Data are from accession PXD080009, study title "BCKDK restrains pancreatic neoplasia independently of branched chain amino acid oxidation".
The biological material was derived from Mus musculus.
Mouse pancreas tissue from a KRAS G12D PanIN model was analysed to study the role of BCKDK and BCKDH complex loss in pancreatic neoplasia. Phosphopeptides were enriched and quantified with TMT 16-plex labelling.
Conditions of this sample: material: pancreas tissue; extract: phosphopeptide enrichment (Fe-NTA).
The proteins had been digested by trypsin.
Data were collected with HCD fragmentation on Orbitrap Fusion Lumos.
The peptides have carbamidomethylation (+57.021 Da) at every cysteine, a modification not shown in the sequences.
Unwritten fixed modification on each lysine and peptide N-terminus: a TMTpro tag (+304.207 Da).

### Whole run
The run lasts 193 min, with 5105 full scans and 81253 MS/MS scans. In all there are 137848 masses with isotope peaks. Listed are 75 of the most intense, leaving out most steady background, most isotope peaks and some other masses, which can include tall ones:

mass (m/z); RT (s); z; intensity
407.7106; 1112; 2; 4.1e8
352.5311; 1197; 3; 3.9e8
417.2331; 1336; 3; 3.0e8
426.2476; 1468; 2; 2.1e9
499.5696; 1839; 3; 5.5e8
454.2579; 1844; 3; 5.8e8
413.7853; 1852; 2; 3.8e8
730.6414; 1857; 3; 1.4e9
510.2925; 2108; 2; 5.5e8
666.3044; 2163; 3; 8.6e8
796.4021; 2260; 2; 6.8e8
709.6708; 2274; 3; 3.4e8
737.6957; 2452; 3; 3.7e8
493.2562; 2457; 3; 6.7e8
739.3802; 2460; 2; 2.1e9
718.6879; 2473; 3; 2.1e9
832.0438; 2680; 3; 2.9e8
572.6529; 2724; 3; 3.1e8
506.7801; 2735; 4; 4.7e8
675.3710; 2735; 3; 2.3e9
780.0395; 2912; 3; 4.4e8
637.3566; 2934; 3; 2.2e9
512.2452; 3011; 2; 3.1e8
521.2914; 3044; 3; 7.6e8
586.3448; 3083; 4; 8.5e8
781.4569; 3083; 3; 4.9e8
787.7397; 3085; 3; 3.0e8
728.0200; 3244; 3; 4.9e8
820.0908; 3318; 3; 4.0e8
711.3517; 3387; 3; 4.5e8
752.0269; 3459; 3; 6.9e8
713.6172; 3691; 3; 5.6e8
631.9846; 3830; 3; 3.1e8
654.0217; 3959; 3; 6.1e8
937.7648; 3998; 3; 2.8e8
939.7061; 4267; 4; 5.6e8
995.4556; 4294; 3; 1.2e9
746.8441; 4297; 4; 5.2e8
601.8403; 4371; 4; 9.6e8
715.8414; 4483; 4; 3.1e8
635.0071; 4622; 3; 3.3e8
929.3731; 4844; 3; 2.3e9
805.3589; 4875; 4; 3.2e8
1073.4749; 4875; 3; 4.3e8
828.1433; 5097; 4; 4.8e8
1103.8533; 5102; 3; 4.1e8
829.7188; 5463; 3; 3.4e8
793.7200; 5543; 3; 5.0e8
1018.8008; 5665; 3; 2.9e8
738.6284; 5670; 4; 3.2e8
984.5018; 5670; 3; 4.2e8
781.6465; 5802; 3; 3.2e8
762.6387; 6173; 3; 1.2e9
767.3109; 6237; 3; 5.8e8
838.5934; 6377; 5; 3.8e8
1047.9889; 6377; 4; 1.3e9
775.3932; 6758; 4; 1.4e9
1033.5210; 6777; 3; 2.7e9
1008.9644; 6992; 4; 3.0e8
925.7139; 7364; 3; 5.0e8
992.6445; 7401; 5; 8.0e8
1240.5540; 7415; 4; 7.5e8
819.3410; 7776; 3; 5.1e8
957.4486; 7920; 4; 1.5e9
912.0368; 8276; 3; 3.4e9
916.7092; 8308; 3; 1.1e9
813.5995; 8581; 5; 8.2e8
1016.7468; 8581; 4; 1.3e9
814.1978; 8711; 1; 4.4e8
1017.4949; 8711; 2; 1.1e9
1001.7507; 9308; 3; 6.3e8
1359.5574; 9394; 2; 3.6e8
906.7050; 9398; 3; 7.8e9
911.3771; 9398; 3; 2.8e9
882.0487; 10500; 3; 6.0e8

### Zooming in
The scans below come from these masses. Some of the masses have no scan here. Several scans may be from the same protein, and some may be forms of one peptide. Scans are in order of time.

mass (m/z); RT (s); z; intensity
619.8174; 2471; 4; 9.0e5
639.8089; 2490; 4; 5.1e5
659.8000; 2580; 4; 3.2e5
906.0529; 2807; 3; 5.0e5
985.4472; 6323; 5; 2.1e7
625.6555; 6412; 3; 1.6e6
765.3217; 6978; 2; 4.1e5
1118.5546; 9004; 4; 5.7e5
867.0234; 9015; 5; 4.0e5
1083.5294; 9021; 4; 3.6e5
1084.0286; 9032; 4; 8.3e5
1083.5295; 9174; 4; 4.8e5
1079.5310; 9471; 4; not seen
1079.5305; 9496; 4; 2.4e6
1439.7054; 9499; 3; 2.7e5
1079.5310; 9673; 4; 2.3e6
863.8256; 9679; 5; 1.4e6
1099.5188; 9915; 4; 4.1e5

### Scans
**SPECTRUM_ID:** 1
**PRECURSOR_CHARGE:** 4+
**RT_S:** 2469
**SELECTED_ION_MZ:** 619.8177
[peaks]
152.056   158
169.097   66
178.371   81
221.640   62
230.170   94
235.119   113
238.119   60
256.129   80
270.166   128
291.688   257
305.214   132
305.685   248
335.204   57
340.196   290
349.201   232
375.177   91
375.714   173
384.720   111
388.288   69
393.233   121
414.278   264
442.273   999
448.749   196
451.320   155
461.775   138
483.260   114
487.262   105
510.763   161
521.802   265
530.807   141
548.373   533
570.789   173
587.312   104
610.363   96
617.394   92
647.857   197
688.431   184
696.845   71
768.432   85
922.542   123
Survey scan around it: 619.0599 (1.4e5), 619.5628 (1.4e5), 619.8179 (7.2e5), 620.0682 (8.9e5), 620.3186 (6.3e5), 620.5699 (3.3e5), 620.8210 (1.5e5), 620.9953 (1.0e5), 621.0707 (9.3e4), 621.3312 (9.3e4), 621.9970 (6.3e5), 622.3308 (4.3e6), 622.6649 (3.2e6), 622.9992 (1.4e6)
Fragment assignments: 169.097 int. PA, 221.640 b1(2+), 235.119 int. PH, 238.119 int. PAS-H2O, 256.129 int. PAS, 270.166 b2(2+), 305.214 tag ion, 305.685 b3(2+), 340.196 b4-H2O(2+), 349.201 b4(2+), 375.714 b5-H2O(2+), 384.720 b5(2+), 414.278 a1, 442.273 b1, 448.749 b6(2+), 451.320 y1, 461.775 y6-H3PO4(2+), 483.260 b7-H2O(2+), 510.763 y6(2+), 548.373 y2, 610.363 b3, 617.394 y3-H3PO4, 647.857 y10-H3PO4(2+), 688.431 y4-H3PO4, 696.845 y10(2+), 768.432 b5, 922.542 y6-H3PO4
Rank 1: HPASAQSTPSSTPHAS(+79.97)PK, confident
Protein: Putative monooxygenase p33MONOX (P33monox, Q9DBN4)

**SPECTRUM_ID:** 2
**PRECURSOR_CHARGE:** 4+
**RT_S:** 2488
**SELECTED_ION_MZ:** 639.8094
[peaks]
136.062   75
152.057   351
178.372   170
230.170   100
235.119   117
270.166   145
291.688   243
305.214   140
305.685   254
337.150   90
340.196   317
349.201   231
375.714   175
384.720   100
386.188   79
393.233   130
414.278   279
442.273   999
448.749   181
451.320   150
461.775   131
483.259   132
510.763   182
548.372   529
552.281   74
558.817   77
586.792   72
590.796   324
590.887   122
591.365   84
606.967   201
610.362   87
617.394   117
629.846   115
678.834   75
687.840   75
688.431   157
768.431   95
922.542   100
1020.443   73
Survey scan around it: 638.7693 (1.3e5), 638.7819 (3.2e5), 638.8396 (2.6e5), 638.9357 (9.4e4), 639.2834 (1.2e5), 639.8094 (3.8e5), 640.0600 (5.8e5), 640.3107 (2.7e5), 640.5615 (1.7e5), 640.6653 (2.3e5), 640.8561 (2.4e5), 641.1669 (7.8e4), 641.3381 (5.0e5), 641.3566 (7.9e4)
Compared with scan 1, the neutral mass is about 79.97 Da heavier. The peaks in common include that scan's b3(2+), b4(2+), b5, b5(2+), b6(2+), y1, y2 and y6(2+).
Fragment assignments: 235.119 int. PH, 270.166 b2(2+), 305.214 tag ion, 305.685 b3(2+), 340.196 b4-H2O(2+), 349.201 b4(2+), 375.714 b5-H2O(2+), 384.720 b5(2+), 414.278 a1, 442.273 b1, 448.749 b6(2+), 451.320 y1, 461.775 y6-H3PO4(2+), 483.259 b7-H2O(2+), 510.763 y6(2+), 548.372 y2, 552.281 y7-H3PO4(2+), 610.362 b3, 617.394 y3-H3PO4, 687.840 y10-H3PO4(2+), 688.431 y4-H3PO4, 768.431 b5, 922.542 y6-H3PO4
Rank 1: HPASAQSTPSST(+79.97)PHAS(+79.97)PK, leaning; else HPASAQS(+79.97)TPSSTPHAS(+79.97)PK, doubtful; else HPASAQSTPS(+79.97)STPHAS(+79.97)PK, doubtful
Protein: Putative monooxygenase p33MONOX (P33monox, Q9DBN4)

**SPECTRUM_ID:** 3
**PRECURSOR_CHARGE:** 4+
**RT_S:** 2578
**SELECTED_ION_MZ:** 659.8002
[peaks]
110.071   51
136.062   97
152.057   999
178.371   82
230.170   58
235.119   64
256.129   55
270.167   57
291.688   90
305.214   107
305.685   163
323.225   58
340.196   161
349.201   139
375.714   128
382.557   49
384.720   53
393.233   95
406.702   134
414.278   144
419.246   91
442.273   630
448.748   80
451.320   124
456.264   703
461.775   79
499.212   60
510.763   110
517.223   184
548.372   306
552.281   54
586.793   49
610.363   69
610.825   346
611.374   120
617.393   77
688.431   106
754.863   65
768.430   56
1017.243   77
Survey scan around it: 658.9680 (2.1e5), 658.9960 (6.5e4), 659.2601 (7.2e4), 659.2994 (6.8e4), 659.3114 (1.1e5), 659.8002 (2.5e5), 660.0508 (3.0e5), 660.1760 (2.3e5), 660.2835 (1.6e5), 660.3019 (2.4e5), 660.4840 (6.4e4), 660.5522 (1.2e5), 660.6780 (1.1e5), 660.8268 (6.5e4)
Fragment assignments: 110.071 H immonium, 235.119 int. PH, 256.129 int. PAS, 270.167 b2(2+), 305.214 tag ion, 305.685 b3(2+), 340.196 b4-H2O(2+), 349.201 b4(2+), 375.714 b5-H2O(2+), 384.720 b5(2+), 414.278 a1, 442.273 b1, 448.748 b6(2+), 451.320 y1, 461.775 y6-H3PO4(2+), 510.763 y6(2+), 548.372 y2, 552.281 y7-H3PO4(2+), 610.363 b3, 617.393 y3-H3PO4, 688.431 y4-H3PO4, 768.430 b5
Rank 1: HPASAQST(+79.97)PSST(+79.97)PHAS(+79.97)PK, doubtful; else HPASAQS(+79.97)TPSST(+79.97)PHAS(+79.97)PK, doubtful; else HPASAQSTPSS(+79.97)T(+79.97)PHAS(+79.97)PK, doubtful; else HPASAQSTPS(+79.97)ST(+79.97)PHAS(+79.97)PK, doubtful
Protein: Putative monooxygenase p33MONOX (P33monox, Q9DBN4)

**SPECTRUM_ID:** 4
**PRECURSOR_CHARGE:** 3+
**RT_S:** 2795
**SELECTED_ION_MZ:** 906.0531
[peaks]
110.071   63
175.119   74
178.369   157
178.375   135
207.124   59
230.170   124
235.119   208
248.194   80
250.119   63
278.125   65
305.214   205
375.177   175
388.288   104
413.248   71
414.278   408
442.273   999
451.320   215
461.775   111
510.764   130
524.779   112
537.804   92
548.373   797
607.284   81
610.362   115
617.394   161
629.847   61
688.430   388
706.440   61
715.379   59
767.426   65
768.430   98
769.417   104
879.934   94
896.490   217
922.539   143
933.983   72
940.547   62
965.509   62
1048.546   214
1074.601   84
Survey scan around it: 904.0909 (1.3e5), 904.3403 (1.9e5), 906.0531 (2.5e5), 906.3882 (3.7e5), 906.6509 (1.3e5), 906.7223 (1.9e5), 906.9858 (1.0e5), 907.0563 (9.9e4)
Fragment assignments: 110.071 H immonium, 207.124 int. PH-CO, 235.119 int. PH, 305.214 tag ion, 413.248 y5-H3PO4(2+), 414.278 a1, 442.273 b1, 451.320 y1, 461.775 y6-H3PO4(2+), 510.764 y6(2+), 548.373 y2, 610.362 b3, 617.394 y3-H3PO4, 688.430 y4-H3PO4, 768.430 b5, 896.490 b6, 922.539 y6-H3PO4, 965.509 b7-H3PO4
Rank 1: HPASAQS(+79.97)T(+79.97)PSST(+79.97)PHAS(+79.97)PK, doubtful; else HPASAQS(+79.97)TPS(+79.97)ST(+79.97)PHAS(+79.97)PK, doubtful; else HPASAQST(+79.97)PSS(+79.97)T(+79.97)PHAS(+79.97)PK, doubtful; else HPASAQS(+79.97)TPSS(+79.97)T(+79.97)PHAS(+79.97)PK, doubtful
Protein: Putative monooxygenase p33MONOX (P33monox, Q9DBN4), if the peptide is right

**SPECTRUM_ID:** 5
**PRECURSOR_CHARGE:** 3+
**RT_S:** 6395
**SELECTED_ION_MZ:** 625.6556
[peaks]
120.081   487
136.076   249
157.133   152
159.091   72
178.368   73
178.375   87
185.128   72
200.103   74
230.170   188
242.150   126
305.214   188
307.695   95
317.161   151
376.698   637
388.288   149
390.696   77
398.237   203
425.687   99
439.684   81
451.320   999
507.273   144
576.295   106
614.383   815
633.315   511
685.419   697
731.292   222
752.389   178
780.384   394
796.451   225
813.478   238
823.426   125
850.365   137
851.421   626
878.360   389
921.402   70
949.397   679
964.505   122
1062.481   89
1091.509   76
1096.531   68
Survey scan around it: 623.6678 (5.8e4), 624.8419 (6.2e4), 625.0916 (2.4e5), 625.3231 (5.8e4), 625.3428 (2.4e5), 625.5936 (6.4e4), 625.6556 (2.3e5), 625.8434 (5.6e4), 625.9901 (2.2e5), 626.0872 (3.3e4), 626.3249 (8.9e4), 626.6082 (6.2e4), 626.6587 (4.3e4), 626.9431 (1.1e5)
Fragment assignments: 120.081 F immonium, 136.076 Y immonium, 157.133 int. AI-CO, 185.128 int. AI, 200.103 int. QA, 242.150 int. IQ, 305.214 tag ion, 307.695 y2(2+), 451.320 y1, 507.273 b2, 576.295 b3-H3PO4, 614.383 y2, 633.315 b4-H3PO4, 685.419 y3, 731.292 b4, 780.384 b5-H3PO4, 796.451 y4-NH3, 813.478 y4, 850.365 a5, 851.421 b6-H3PO4, 878.360 b5, 921.402 a6, 949.397 b6, 964.505 b7-H3PO4, 1062.481 b7
Rank 1: SDS(+79.97)GFAIQAYK, fairly confident
Protein: Putative monooxygenase p33MONOX (P33monox, Q9DBN4)

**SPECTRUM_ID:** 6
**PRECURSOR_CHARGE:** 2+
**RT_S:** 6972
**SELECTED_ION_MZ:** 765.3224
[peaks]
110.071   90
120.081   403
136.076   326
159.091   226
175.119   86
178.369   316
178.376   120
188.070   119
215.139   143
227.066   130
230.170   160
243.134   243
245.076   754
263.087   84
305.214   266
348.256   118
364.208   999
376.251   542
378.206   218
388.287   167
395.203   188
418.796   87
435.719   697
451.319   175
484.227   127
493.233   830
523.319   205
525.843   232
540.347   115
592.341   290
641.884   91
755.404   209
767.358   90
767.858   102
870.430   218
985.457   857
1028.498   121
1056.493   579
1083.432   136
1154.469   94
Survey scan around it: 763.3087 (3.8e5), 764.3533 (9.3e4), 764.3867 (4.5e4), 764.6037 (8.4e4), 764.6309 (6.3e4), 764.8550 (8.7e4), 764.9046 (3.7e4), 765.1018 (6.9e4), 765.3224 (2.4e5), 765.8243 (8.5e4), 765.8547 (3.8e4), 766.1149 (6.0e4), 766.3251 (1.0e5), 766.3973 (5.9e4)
Fragment assignments: 120.081 F immonium, 136.076 Y immonium, 215.139 int. LE-CO, 243.134 int. LE, 245.076 y2-H2O, 263.087 y2, 305.214 tag ion, 348.256 a1, 376.251 b1, 523.319 b2, 592.341 b3-H3PO4, 755.404 b4-H3PO4, 870.430 b5-H3PO4, 985.457 b6-H3PO4, 1056.493 b7-H3PO4, 1083.432 b6, 1154.469 b7
Rank 1: AFS(+79.97)YDDALED, confident
Protein: Putative monooxygenase p33MONOX (P33monox, Q9DBN4)

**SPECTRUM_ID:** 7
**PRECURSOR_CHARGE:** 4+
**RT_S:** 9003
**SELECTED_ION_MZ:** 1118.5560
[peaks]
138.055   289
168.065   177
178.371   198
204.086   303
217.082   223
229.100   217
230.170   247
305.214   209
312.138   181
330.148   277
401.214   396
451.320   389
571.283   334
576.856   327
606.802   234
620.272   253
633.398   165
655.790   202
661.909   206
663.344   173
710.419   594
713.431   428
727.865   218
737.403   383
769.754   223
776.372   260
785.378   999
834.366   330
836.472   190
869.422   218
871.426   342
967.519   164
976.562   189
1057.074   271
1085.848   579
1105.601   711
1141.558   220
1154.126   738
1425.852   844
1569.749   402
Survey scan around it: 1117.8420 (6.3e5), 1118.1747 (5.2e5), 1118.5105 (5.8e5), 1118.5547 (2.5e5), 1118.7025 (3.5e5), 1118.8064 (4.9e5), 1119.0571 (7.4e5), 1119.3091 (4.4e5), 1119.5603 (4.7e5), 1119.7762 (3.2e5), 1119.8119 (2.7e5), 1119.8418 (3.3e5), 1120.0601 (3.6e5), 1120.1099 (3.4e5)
Fragment assignments: 229.100 int. PM, 305.214 tag ion, 312.138 int. PMT-H2O, 330.148 int. PMT, 401.214 y3, 571.283 b7-H3PO4(2+), 606.802 b8-H3PO4(2+), 620.272 b7(2+), 655.790 b8(2+), 663.344 b9-H3PO4(2+), 710.419 y6, 713.431 y9(2+), 727.865 b10-H3PO4(2+), 737.403 y17(3+), 769.754 y18(3+), 785.378 b11-H3PO4(2+), 834.366 b11(2+), 869.422 b13-H3PO4(2+), 1057.074 y16(2+), 1105.601 y17(2+), 1141.558 b7-H3PO4, 1154.126 y18(2+), 1425.852 y9, 1569.749 b11-H3PO4
Rank 1: RAFS(+79.97)YDDALEDPAPMTPPPSDMGSIPWKPVIPER, fairly confident
Protein: Putative monooxygenase p33MONOX (P33monox, Q9DBN4)

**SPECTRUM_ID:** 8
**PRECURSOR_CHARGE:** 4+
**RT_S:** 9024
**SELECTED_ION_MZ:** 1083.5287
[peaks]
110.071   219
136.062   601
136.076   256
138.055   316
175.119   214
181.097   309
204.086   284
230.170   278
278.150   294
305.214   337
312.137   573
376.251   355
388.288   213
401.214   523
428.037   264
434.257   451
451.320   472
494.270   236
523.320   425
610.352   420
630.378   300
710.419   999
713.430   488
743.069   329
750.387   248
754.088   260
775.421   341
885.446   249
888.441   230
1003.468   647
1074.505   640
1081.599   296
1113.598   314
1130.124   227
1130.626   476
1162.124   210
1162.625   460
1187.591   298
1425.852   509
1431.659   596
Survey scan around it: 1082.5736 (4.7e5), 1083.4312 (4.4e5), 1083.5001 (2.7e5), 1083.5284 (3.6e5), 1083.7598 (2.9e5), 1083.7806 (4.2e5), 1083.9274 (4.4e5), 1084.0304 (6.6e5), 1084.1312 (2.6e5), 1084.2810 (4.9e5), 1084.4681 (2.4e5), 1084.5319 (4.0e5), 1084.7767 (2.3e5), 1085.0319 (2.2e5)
Relative to scan 7, the neutral mass is about 140.11 Da lighter. Shared peaks include that scan's y3, y6, y9 and y9(2+).
Fragment assignments: 136.076 Y immonium, 175.119 y1, 305.214 tag ion, 376.251 b1, 401.214 y3, 523.320 b2, 610.352 b3, 710.419 y6, 713.430 y9(2+), 888.441 b5, 1003.468 b6, 1074.505 b7, 1081.599 y17-CH4SO(2+), 1113.598 y17(2+), 1130.124 y18-CH4SO(2+), 1130.626 y18-CH4SO(2+) isotope, 1162.124 y18(2+), 1162.625 y18(2+) isotope, 1187.591 b8, 1425.852 y9, 1431.659 b10
Rank 1: AFSYDDALEDPAPMT(+79.97)PPPSDM(+15.99)GSIPWKPVIPER, fairly confident
Protein: Putative monooxygenase p33MONOX (P33monox, Q9DBN4)

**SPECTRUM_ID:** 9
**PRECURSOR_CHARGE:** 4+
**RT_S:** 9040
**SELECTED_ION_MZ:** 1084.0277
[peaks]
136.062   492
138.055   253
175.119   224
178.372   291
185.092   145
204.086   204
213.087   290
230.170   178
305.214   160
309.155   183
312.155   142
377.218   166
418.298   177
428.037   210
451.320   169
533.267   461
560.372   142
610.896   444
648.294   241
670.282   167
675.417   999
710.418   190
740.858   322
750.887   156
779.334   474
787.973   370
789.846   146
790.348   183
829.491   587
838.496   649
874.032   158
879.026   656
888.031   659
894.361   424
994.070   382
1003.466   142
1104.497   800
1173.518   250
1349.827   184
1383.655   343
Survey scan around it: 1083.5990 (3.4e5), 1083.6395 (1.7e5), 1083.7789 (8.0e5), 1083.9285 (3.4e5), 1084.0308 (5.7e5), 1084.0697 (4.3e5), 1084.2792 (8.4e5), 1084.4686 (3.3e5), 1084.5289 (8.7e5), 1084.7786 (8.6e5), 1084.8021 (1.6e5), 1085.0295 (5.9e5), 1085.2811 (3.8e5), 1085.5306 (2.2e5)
Fragment assignments: 175.119 y1, 305.214 tag ion
Rank 1: VRSGS(+79.97)PEQESWPPPPTNHGASHHAAVRTFVSHFEGR, doubtful; else AFSY(+79.97)DDALEDPAPM(+15.99)TPPPSDMGSIPWKPVIPER selected as M+2, doubtful

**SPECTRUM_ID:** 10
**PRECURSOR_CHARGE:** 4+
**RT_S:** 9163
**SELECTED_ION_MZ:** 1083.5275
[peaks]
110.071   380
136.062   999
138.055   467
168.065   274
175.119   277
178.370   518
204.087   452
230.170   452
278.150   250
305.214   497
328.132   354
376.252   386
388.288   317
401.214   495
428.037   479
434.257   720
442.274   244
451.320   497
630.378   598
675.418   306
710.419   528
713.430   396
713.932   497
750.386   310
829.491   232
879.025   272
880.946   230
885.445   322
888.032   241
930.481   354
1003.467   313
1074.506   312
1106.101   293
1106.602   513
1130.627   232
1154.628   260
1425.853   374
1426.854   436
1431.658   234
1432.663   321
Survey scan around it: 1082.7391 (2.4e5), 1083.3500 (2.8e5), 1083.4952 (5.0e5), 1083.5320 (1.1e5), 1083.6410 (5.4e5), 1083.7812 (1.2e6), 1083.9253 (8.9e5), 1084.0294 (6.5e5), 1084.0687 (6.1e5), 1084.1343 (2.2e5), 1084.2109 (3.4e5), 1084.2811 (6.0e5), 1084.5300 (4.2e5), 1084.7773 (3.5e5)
Fragment assignments: 175.119 y1, 305.214 tag ion, 376.252 b1, 401.214 y3, 710.419 y6, 713.430 y9(2+), 713.932 y9(2+) isotope, 1003.467 b6, 1074.506 b7, 1425.853 y9, 1426.854 y9 isotope, 1431.658 b10, 1432.663 b10 isotope
Rank 1: AFSYDDALEDPAPMT(+79.97)PPPSDM(+15.99)GSIPWKPVIPER, doubtful; else AFSYDDALEDPAPM(+15.99)T(+79.97)PPPSDMGSIPWKPVIPER, doubtful; else AFSYDDALEDPAPM(+15.99)TPPPS(+79.97)DMGSIPWKPVIPER, doubtful; else AFSYDDALEDPAPM(+15.99)TPPPSDMGS(+79.97)IPWKPVIPER, doubtful
Protein: Putative monooxygenase p33MONOX (P33monox, Q9DBN4)

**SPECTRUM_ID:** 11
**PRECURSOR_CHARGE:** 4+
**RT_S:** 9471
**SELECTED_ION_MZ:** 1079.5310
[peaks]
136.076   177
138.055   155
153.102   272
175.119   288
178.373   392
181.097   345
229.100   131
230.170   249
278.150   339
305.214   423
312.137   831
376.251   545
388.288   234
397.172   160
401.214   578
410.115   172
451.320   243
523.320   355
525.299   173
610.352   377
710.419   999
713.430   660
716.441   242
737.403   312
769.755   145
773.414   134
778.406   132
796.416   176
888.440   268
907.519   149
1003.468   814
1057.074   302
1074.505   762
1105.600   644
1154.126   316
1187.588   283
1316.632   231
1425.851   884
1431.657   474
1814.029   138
Relative to scan 8, this peptide measures about 15.99 Da lighter. The peaks in common include that scan's b7, b8, b10, y1, y3, y6, y9 and y9(2+). Moved by the same mass, divided by the ion's charge: scan 8's y17(2+) to 1105.600, y18(2+) to 1154.126.
Fragment assignments: 136.076 Y immonium, 175.119 y1, 229.100 int. PM, 305.214 tag ion, 376.251 b1, 397.172 int. PPSD, 401.214 y3, 410.115 int. PMT(+79.97), 523.320 b2, 610.352 b3, 710.419 y6, 713.430 y9(2+), 716.441 int. PWK, 737.403 y17(3+), 769.755 y18(3+), 773.414 b4, 888.440 b5, 907.519 y13(2+), 1003.468 b6, 1057.074 y16(2+), 1074.505 b7, 1105.600 y17(2+), 1154.126 y18(2+), 1187.588 b8, 1316.632 b9, 1425.851 y9, 1431.657 b10, 1814.029 y13
Rank 1: AFSYDDALEDPAPMT(+79.97)PPPSDMGSIPWKPVIPER, confident
Protein: Putative monooxygenase p33MONOX (P33monox, Q9DBN4)

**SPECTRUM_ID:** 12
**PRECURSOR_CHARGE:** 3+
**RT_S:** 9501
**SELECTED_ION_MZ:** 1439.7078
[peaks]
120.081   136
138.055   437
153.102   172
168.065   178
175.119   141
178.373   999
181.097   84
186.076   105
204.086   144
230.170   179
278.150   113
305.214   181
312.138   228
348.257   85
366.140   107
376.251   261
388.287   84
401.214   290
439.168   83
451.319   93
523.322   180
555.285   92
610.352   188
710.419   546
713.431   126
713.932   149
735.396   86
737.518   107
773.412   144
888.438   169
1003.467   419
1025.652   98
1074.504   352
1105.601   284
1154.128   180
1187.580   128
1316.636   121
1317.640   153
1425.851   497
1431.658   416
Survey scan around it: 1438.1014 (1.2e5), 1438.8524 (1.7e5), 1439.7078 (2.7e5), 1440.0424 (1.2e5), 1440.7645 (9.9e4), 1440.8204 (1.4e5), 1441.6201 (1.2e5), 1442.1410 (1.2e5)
Fragment assignments: 120.081 F immonium, 175.119 y1, 305.214 tag ion, 348.257 a1, 376.251 b1, 401.214 y3, 523.322 b2, 610.352 b3, 710.419 y6, 713.431 y9(2+), 713.932 y9(2+) isotope, 773.412 b4, 888.438 b5, 1003.467 b6, 1025.652 int. PWKPVI, 1074.504 b7, 1105.601 y17(2+), 1154.128 y18(2+), 1187.580 b8, 1316.636 b9, 1317.640 b9 isotope, 1425.851 y9, 1431.658 b10
Rank 1: AFSYDDALEDPAPMT(+79.97)PPPSDMGSIPWKPVIPER selected as M+2, confident
Protein: Putative monooxygenase p33MONOX (P33monox, Q9DBN4)

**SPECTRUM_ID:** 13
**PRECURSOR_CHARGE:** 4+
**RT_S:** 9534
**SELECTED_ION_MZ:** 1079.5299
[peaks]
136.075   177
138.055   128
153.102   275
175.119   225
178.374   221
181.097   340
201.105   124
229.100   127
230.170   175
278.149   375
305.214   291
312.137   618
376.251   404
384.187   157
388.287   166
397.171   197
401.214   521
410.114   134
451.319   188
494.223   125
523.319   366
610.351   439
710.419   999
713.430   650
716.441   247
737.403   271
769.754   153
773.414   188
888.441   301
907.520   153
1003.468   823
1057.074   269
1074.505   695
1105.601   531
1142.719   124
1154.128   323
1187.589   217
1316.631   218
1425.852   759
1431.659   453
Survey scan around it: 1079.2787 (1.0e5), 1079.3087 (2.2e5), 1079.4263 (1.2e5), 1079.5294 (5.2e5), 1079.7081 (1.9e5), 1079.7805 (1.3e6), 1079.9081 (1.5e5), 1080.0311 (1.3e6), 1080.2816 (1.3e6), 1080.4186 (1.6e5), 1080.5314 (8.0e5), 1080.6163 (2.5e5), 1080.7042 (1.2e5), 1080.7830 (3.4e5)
Same precursor as scan 11. Shared peaks include scan 11's y9, y9(2+), y13(2+), y16(2+), y17(2+), y17(3+), y18(2+) and y18(3+).
Fragment assignments: 136.075 Y immonium, 175.119 y1, 201.105 int. PM-CO, 229.100 int. PM, 305.214 tag ion, 376.251 b1, 384.187 y3-NH3, 397.171 int. PPSD, 401.214 y3, 410.114 int. PMT(+79.97), 494.223 int. PPPSD, 523.319 b2, 610.351 b3, 710.419 y6, 713.430 y9(2+), 716.441 int. PWK, 737.403 y17(3+), 769.754 y18(3+), 773.414 b4, 888.441 b5, 907.520 y13(2+), 1003.468 b6, 1057.074 y16(2+), 1074.505 b7, 1105.601 y17(2+), 1142.719 y7, 1154.128 y18(2+), 1187.589 b8, 1316.631 b9, 1425.852 y9, 1431.659 b10
Rank 1: AFSYDDALEDPAPMT(+79.97)PPPSDMGSIPWKPVIPER, confident
Protein: Putative monooxygenase p33MONOX (P33monox, Q9DBN4)

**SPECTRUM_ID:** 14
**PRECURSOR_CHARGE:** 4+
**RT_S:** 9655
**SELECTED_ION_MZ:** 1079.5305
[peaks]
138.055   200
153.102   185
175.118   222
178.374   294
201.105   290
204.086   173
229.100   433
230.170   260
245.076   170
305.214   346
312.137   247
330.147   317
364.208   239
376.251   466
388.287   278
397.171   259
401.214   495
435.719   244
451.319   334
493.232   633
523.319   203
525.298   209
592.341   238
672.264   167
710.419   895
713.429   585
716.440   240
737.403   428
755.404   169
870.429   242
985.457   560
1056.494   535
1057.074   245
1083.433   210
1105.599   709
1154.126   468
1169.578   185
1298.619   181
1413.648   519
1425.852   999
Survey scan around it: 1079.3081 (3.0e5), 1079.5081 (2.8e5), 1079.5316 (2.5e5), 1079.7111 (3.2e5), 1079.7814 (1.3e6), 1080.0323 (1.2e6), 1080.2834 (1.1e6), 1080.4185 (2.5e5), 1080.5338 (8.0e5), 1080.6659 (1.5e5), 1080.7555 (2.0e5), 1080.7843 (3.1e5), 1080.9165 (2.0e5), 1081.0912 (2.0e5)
The same precursor as scan 11, but 3 min later. A modification may sit on another residue here, which would move the fragments between the two sites. Recurring here: that scan's y3, y6, y9, y9(2+), y16(2+), y17(2+), y17(3+) and y18(2+).
Fragment assignments: 175.118 y1, 201.105 int. PM-CO, 229.100 int. PM, 245.076 int. ED, 305.214 tag ion, 312.137 int. PMT-H2O, 330.147 int. PMT, 376.251 b1, 397.171 int. PPSD, 401.214 y3, 523.319 b2, 592.341 b3-H3PO4, 710.419 y6, 713.429 y9(2+), 716.440 int. PWK, 737.403 y17(3+), 755.404 b4-H3PO4, 870.429 b5-H3PO4, 985.457 b6-H3PO4, 1056.494 b7-H3PO4, 1057.074 y16(2+), 1083.433 b6, 1105.599 y17(2+), 1154.126 y18(2+), 1169.578 b8-H3PO4, 1298.619 b9-H3PO4, 1413.648 b10-H3PO4, 1425.852 y9
Rank 1: AFS(+79.97)YDDALEDPAPMTPPPSDMGSIPWKPVIPER, confident
Protein: Putative monooxygenase p33MONOX (P33monox, Q9DBN4)

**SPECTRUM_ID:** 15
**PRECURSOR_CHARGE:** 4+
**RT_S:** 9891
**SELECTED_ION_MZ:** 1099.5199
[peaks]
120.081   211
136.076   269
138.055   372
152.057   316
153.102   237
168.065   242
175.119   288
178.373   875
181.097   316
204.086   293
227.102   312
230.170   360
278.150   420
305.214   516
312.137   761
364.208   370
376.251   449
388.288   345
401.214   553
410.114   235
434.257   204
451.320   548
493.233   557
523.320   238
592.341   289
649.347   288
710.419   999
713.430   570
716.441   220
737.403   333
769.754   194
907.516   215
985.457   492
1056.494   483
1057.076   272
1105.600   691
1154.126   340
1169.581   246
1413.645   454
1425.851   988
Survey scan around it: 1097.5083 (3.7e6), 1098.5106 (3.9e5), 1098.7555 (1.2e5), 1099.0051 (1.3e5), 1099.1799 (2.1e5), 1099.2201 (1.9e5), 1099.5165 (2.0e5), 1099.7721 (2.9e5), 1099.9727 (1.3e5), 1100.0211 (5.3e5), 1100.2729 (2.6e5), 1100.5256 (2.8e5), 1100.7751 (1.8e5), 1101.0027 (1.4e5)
Relative to scan 11, the neutral mass is about 79.96 Da heavier. The peaks in common include that scan's y9, y9(2+), y13(2+), y16(2+), y17(2+), y17(3+), y18(2+) and y18(3+).
Fragment assignments: 120.081 F immonium, 136.076 Y immonium, 175.119 y1, 227.102 int. PE, 305.214 tag ion, 376.251 b1, 401.214 y3, 410.114 int. PMT(+79.97), 523.320 b2, 592.341 b3-H3PO4, 710.419 y6, 713.430 y9(2+), 716.441 int. PWK, 737.403 y17(3+), 769.754 y18(3+), 907.516 y13(2+), 985.457 b6-H3PO4, 1056.494 b7-H3PO4, 1057.076 y16(2+), 1105.600 y17(2+), 1154.126 y18(2+), 1169.581 b8-H3PO4, 1413.645 b10-H3PO4, 1425.851 y9
Rank 1: AFS(+79.97)YDDALEDPAPMT(+79.97)PPPSDMGSIPWKPVIPER, fairly confident
Protein: Putative monooxygenase p33MONOX (P33monox, Q9DBN4)

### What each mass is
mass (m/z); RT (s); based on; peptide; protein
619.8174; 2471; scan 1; HPASAQSTPSSTPHAS(+79.97)PK; P33monox
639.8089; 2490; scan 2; HPASAQSTPSST(+79.97)PHAS(+79.97)PK (site uncertain); P33monox
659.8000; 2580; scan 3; HPASAQST(+79.97)PSST(+79.97)PHAS(+79.97)PK (site uncertain); P33monox
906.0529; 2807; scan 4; HPASAQS(+79.97)T(+79.97)PSST(+79.97)PHAS(+79.97)PK (only a guess); P33monox, if the peptide is right
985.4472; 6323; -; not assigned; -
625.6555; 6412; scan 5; SDS(+79.97)GFAIQAYK; P33monox
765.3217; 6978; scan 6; AFS(+79.97)YDDALED; P33monox
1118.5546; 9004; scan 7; RAFS(+79.97)YDDALEDPAPMTPPPSDMGSIPWKPVIPER; P33monox
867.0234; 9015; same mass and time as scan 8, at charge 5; AFSYDDALEDPAPMT(+79.97)PPPSDM(+15.99)GSIPWKPVIPER; P33monox
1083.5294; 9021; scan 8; AFSYDDALEDPAPMT(+79.97)PPPSDM(+15.99)GSIPWKPVIPER; P33monox
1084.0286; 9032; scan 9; VRSGS(+79.97)PEQESWPPPPTNHGASHHAAVRTFVSHFEGR (only a guess); -
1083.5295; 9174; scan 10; AFSYDDALEDPAPMT(+79.97)PPPSDM(+15.99)GSIPWKPVIPER (site uncertain); P33monox
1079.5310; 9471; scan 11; AFSYDDALEDPAPMT(+79.97)PPPSDMGSIPWKPVIPER; P33monox
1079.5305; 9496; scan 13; AFSYDDALEDPAPMT(+79.97)PPPSDMGSIPWKPVIPER; P33monox
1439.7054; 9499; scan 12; AFSYDDALEDPAPMT(+79.97)PPPSDMGSIPWKPVIPER selected as M+2; P33monox
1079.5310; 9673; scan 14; AFS(+79.97)YDDALEDPAPMTPPPSDMGSIPWKPVIPER; P33monox
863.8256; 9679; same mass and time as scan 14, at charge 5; AFS(+79.97)YDDALEDPAPMTPPPSDMGSIPWKPVIPER; P33monox
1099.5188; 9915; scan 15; AFS(+79.97)YDDALEDPAPMT(+79.97)PPPSDMGSIPWKPVIPER; P33monox

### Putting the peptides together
- Scans 1, 2, 3, 5, 6, 7, 8, 10, 11, 12, 13, 14 and 15: 5 peptides of Putative monooxygenase p33MONOX (P33monox, Q9DBN4). These scans cover residues 29-62, 168-185 and 233-243 of its 303 residues. Scan 4 may belong here too.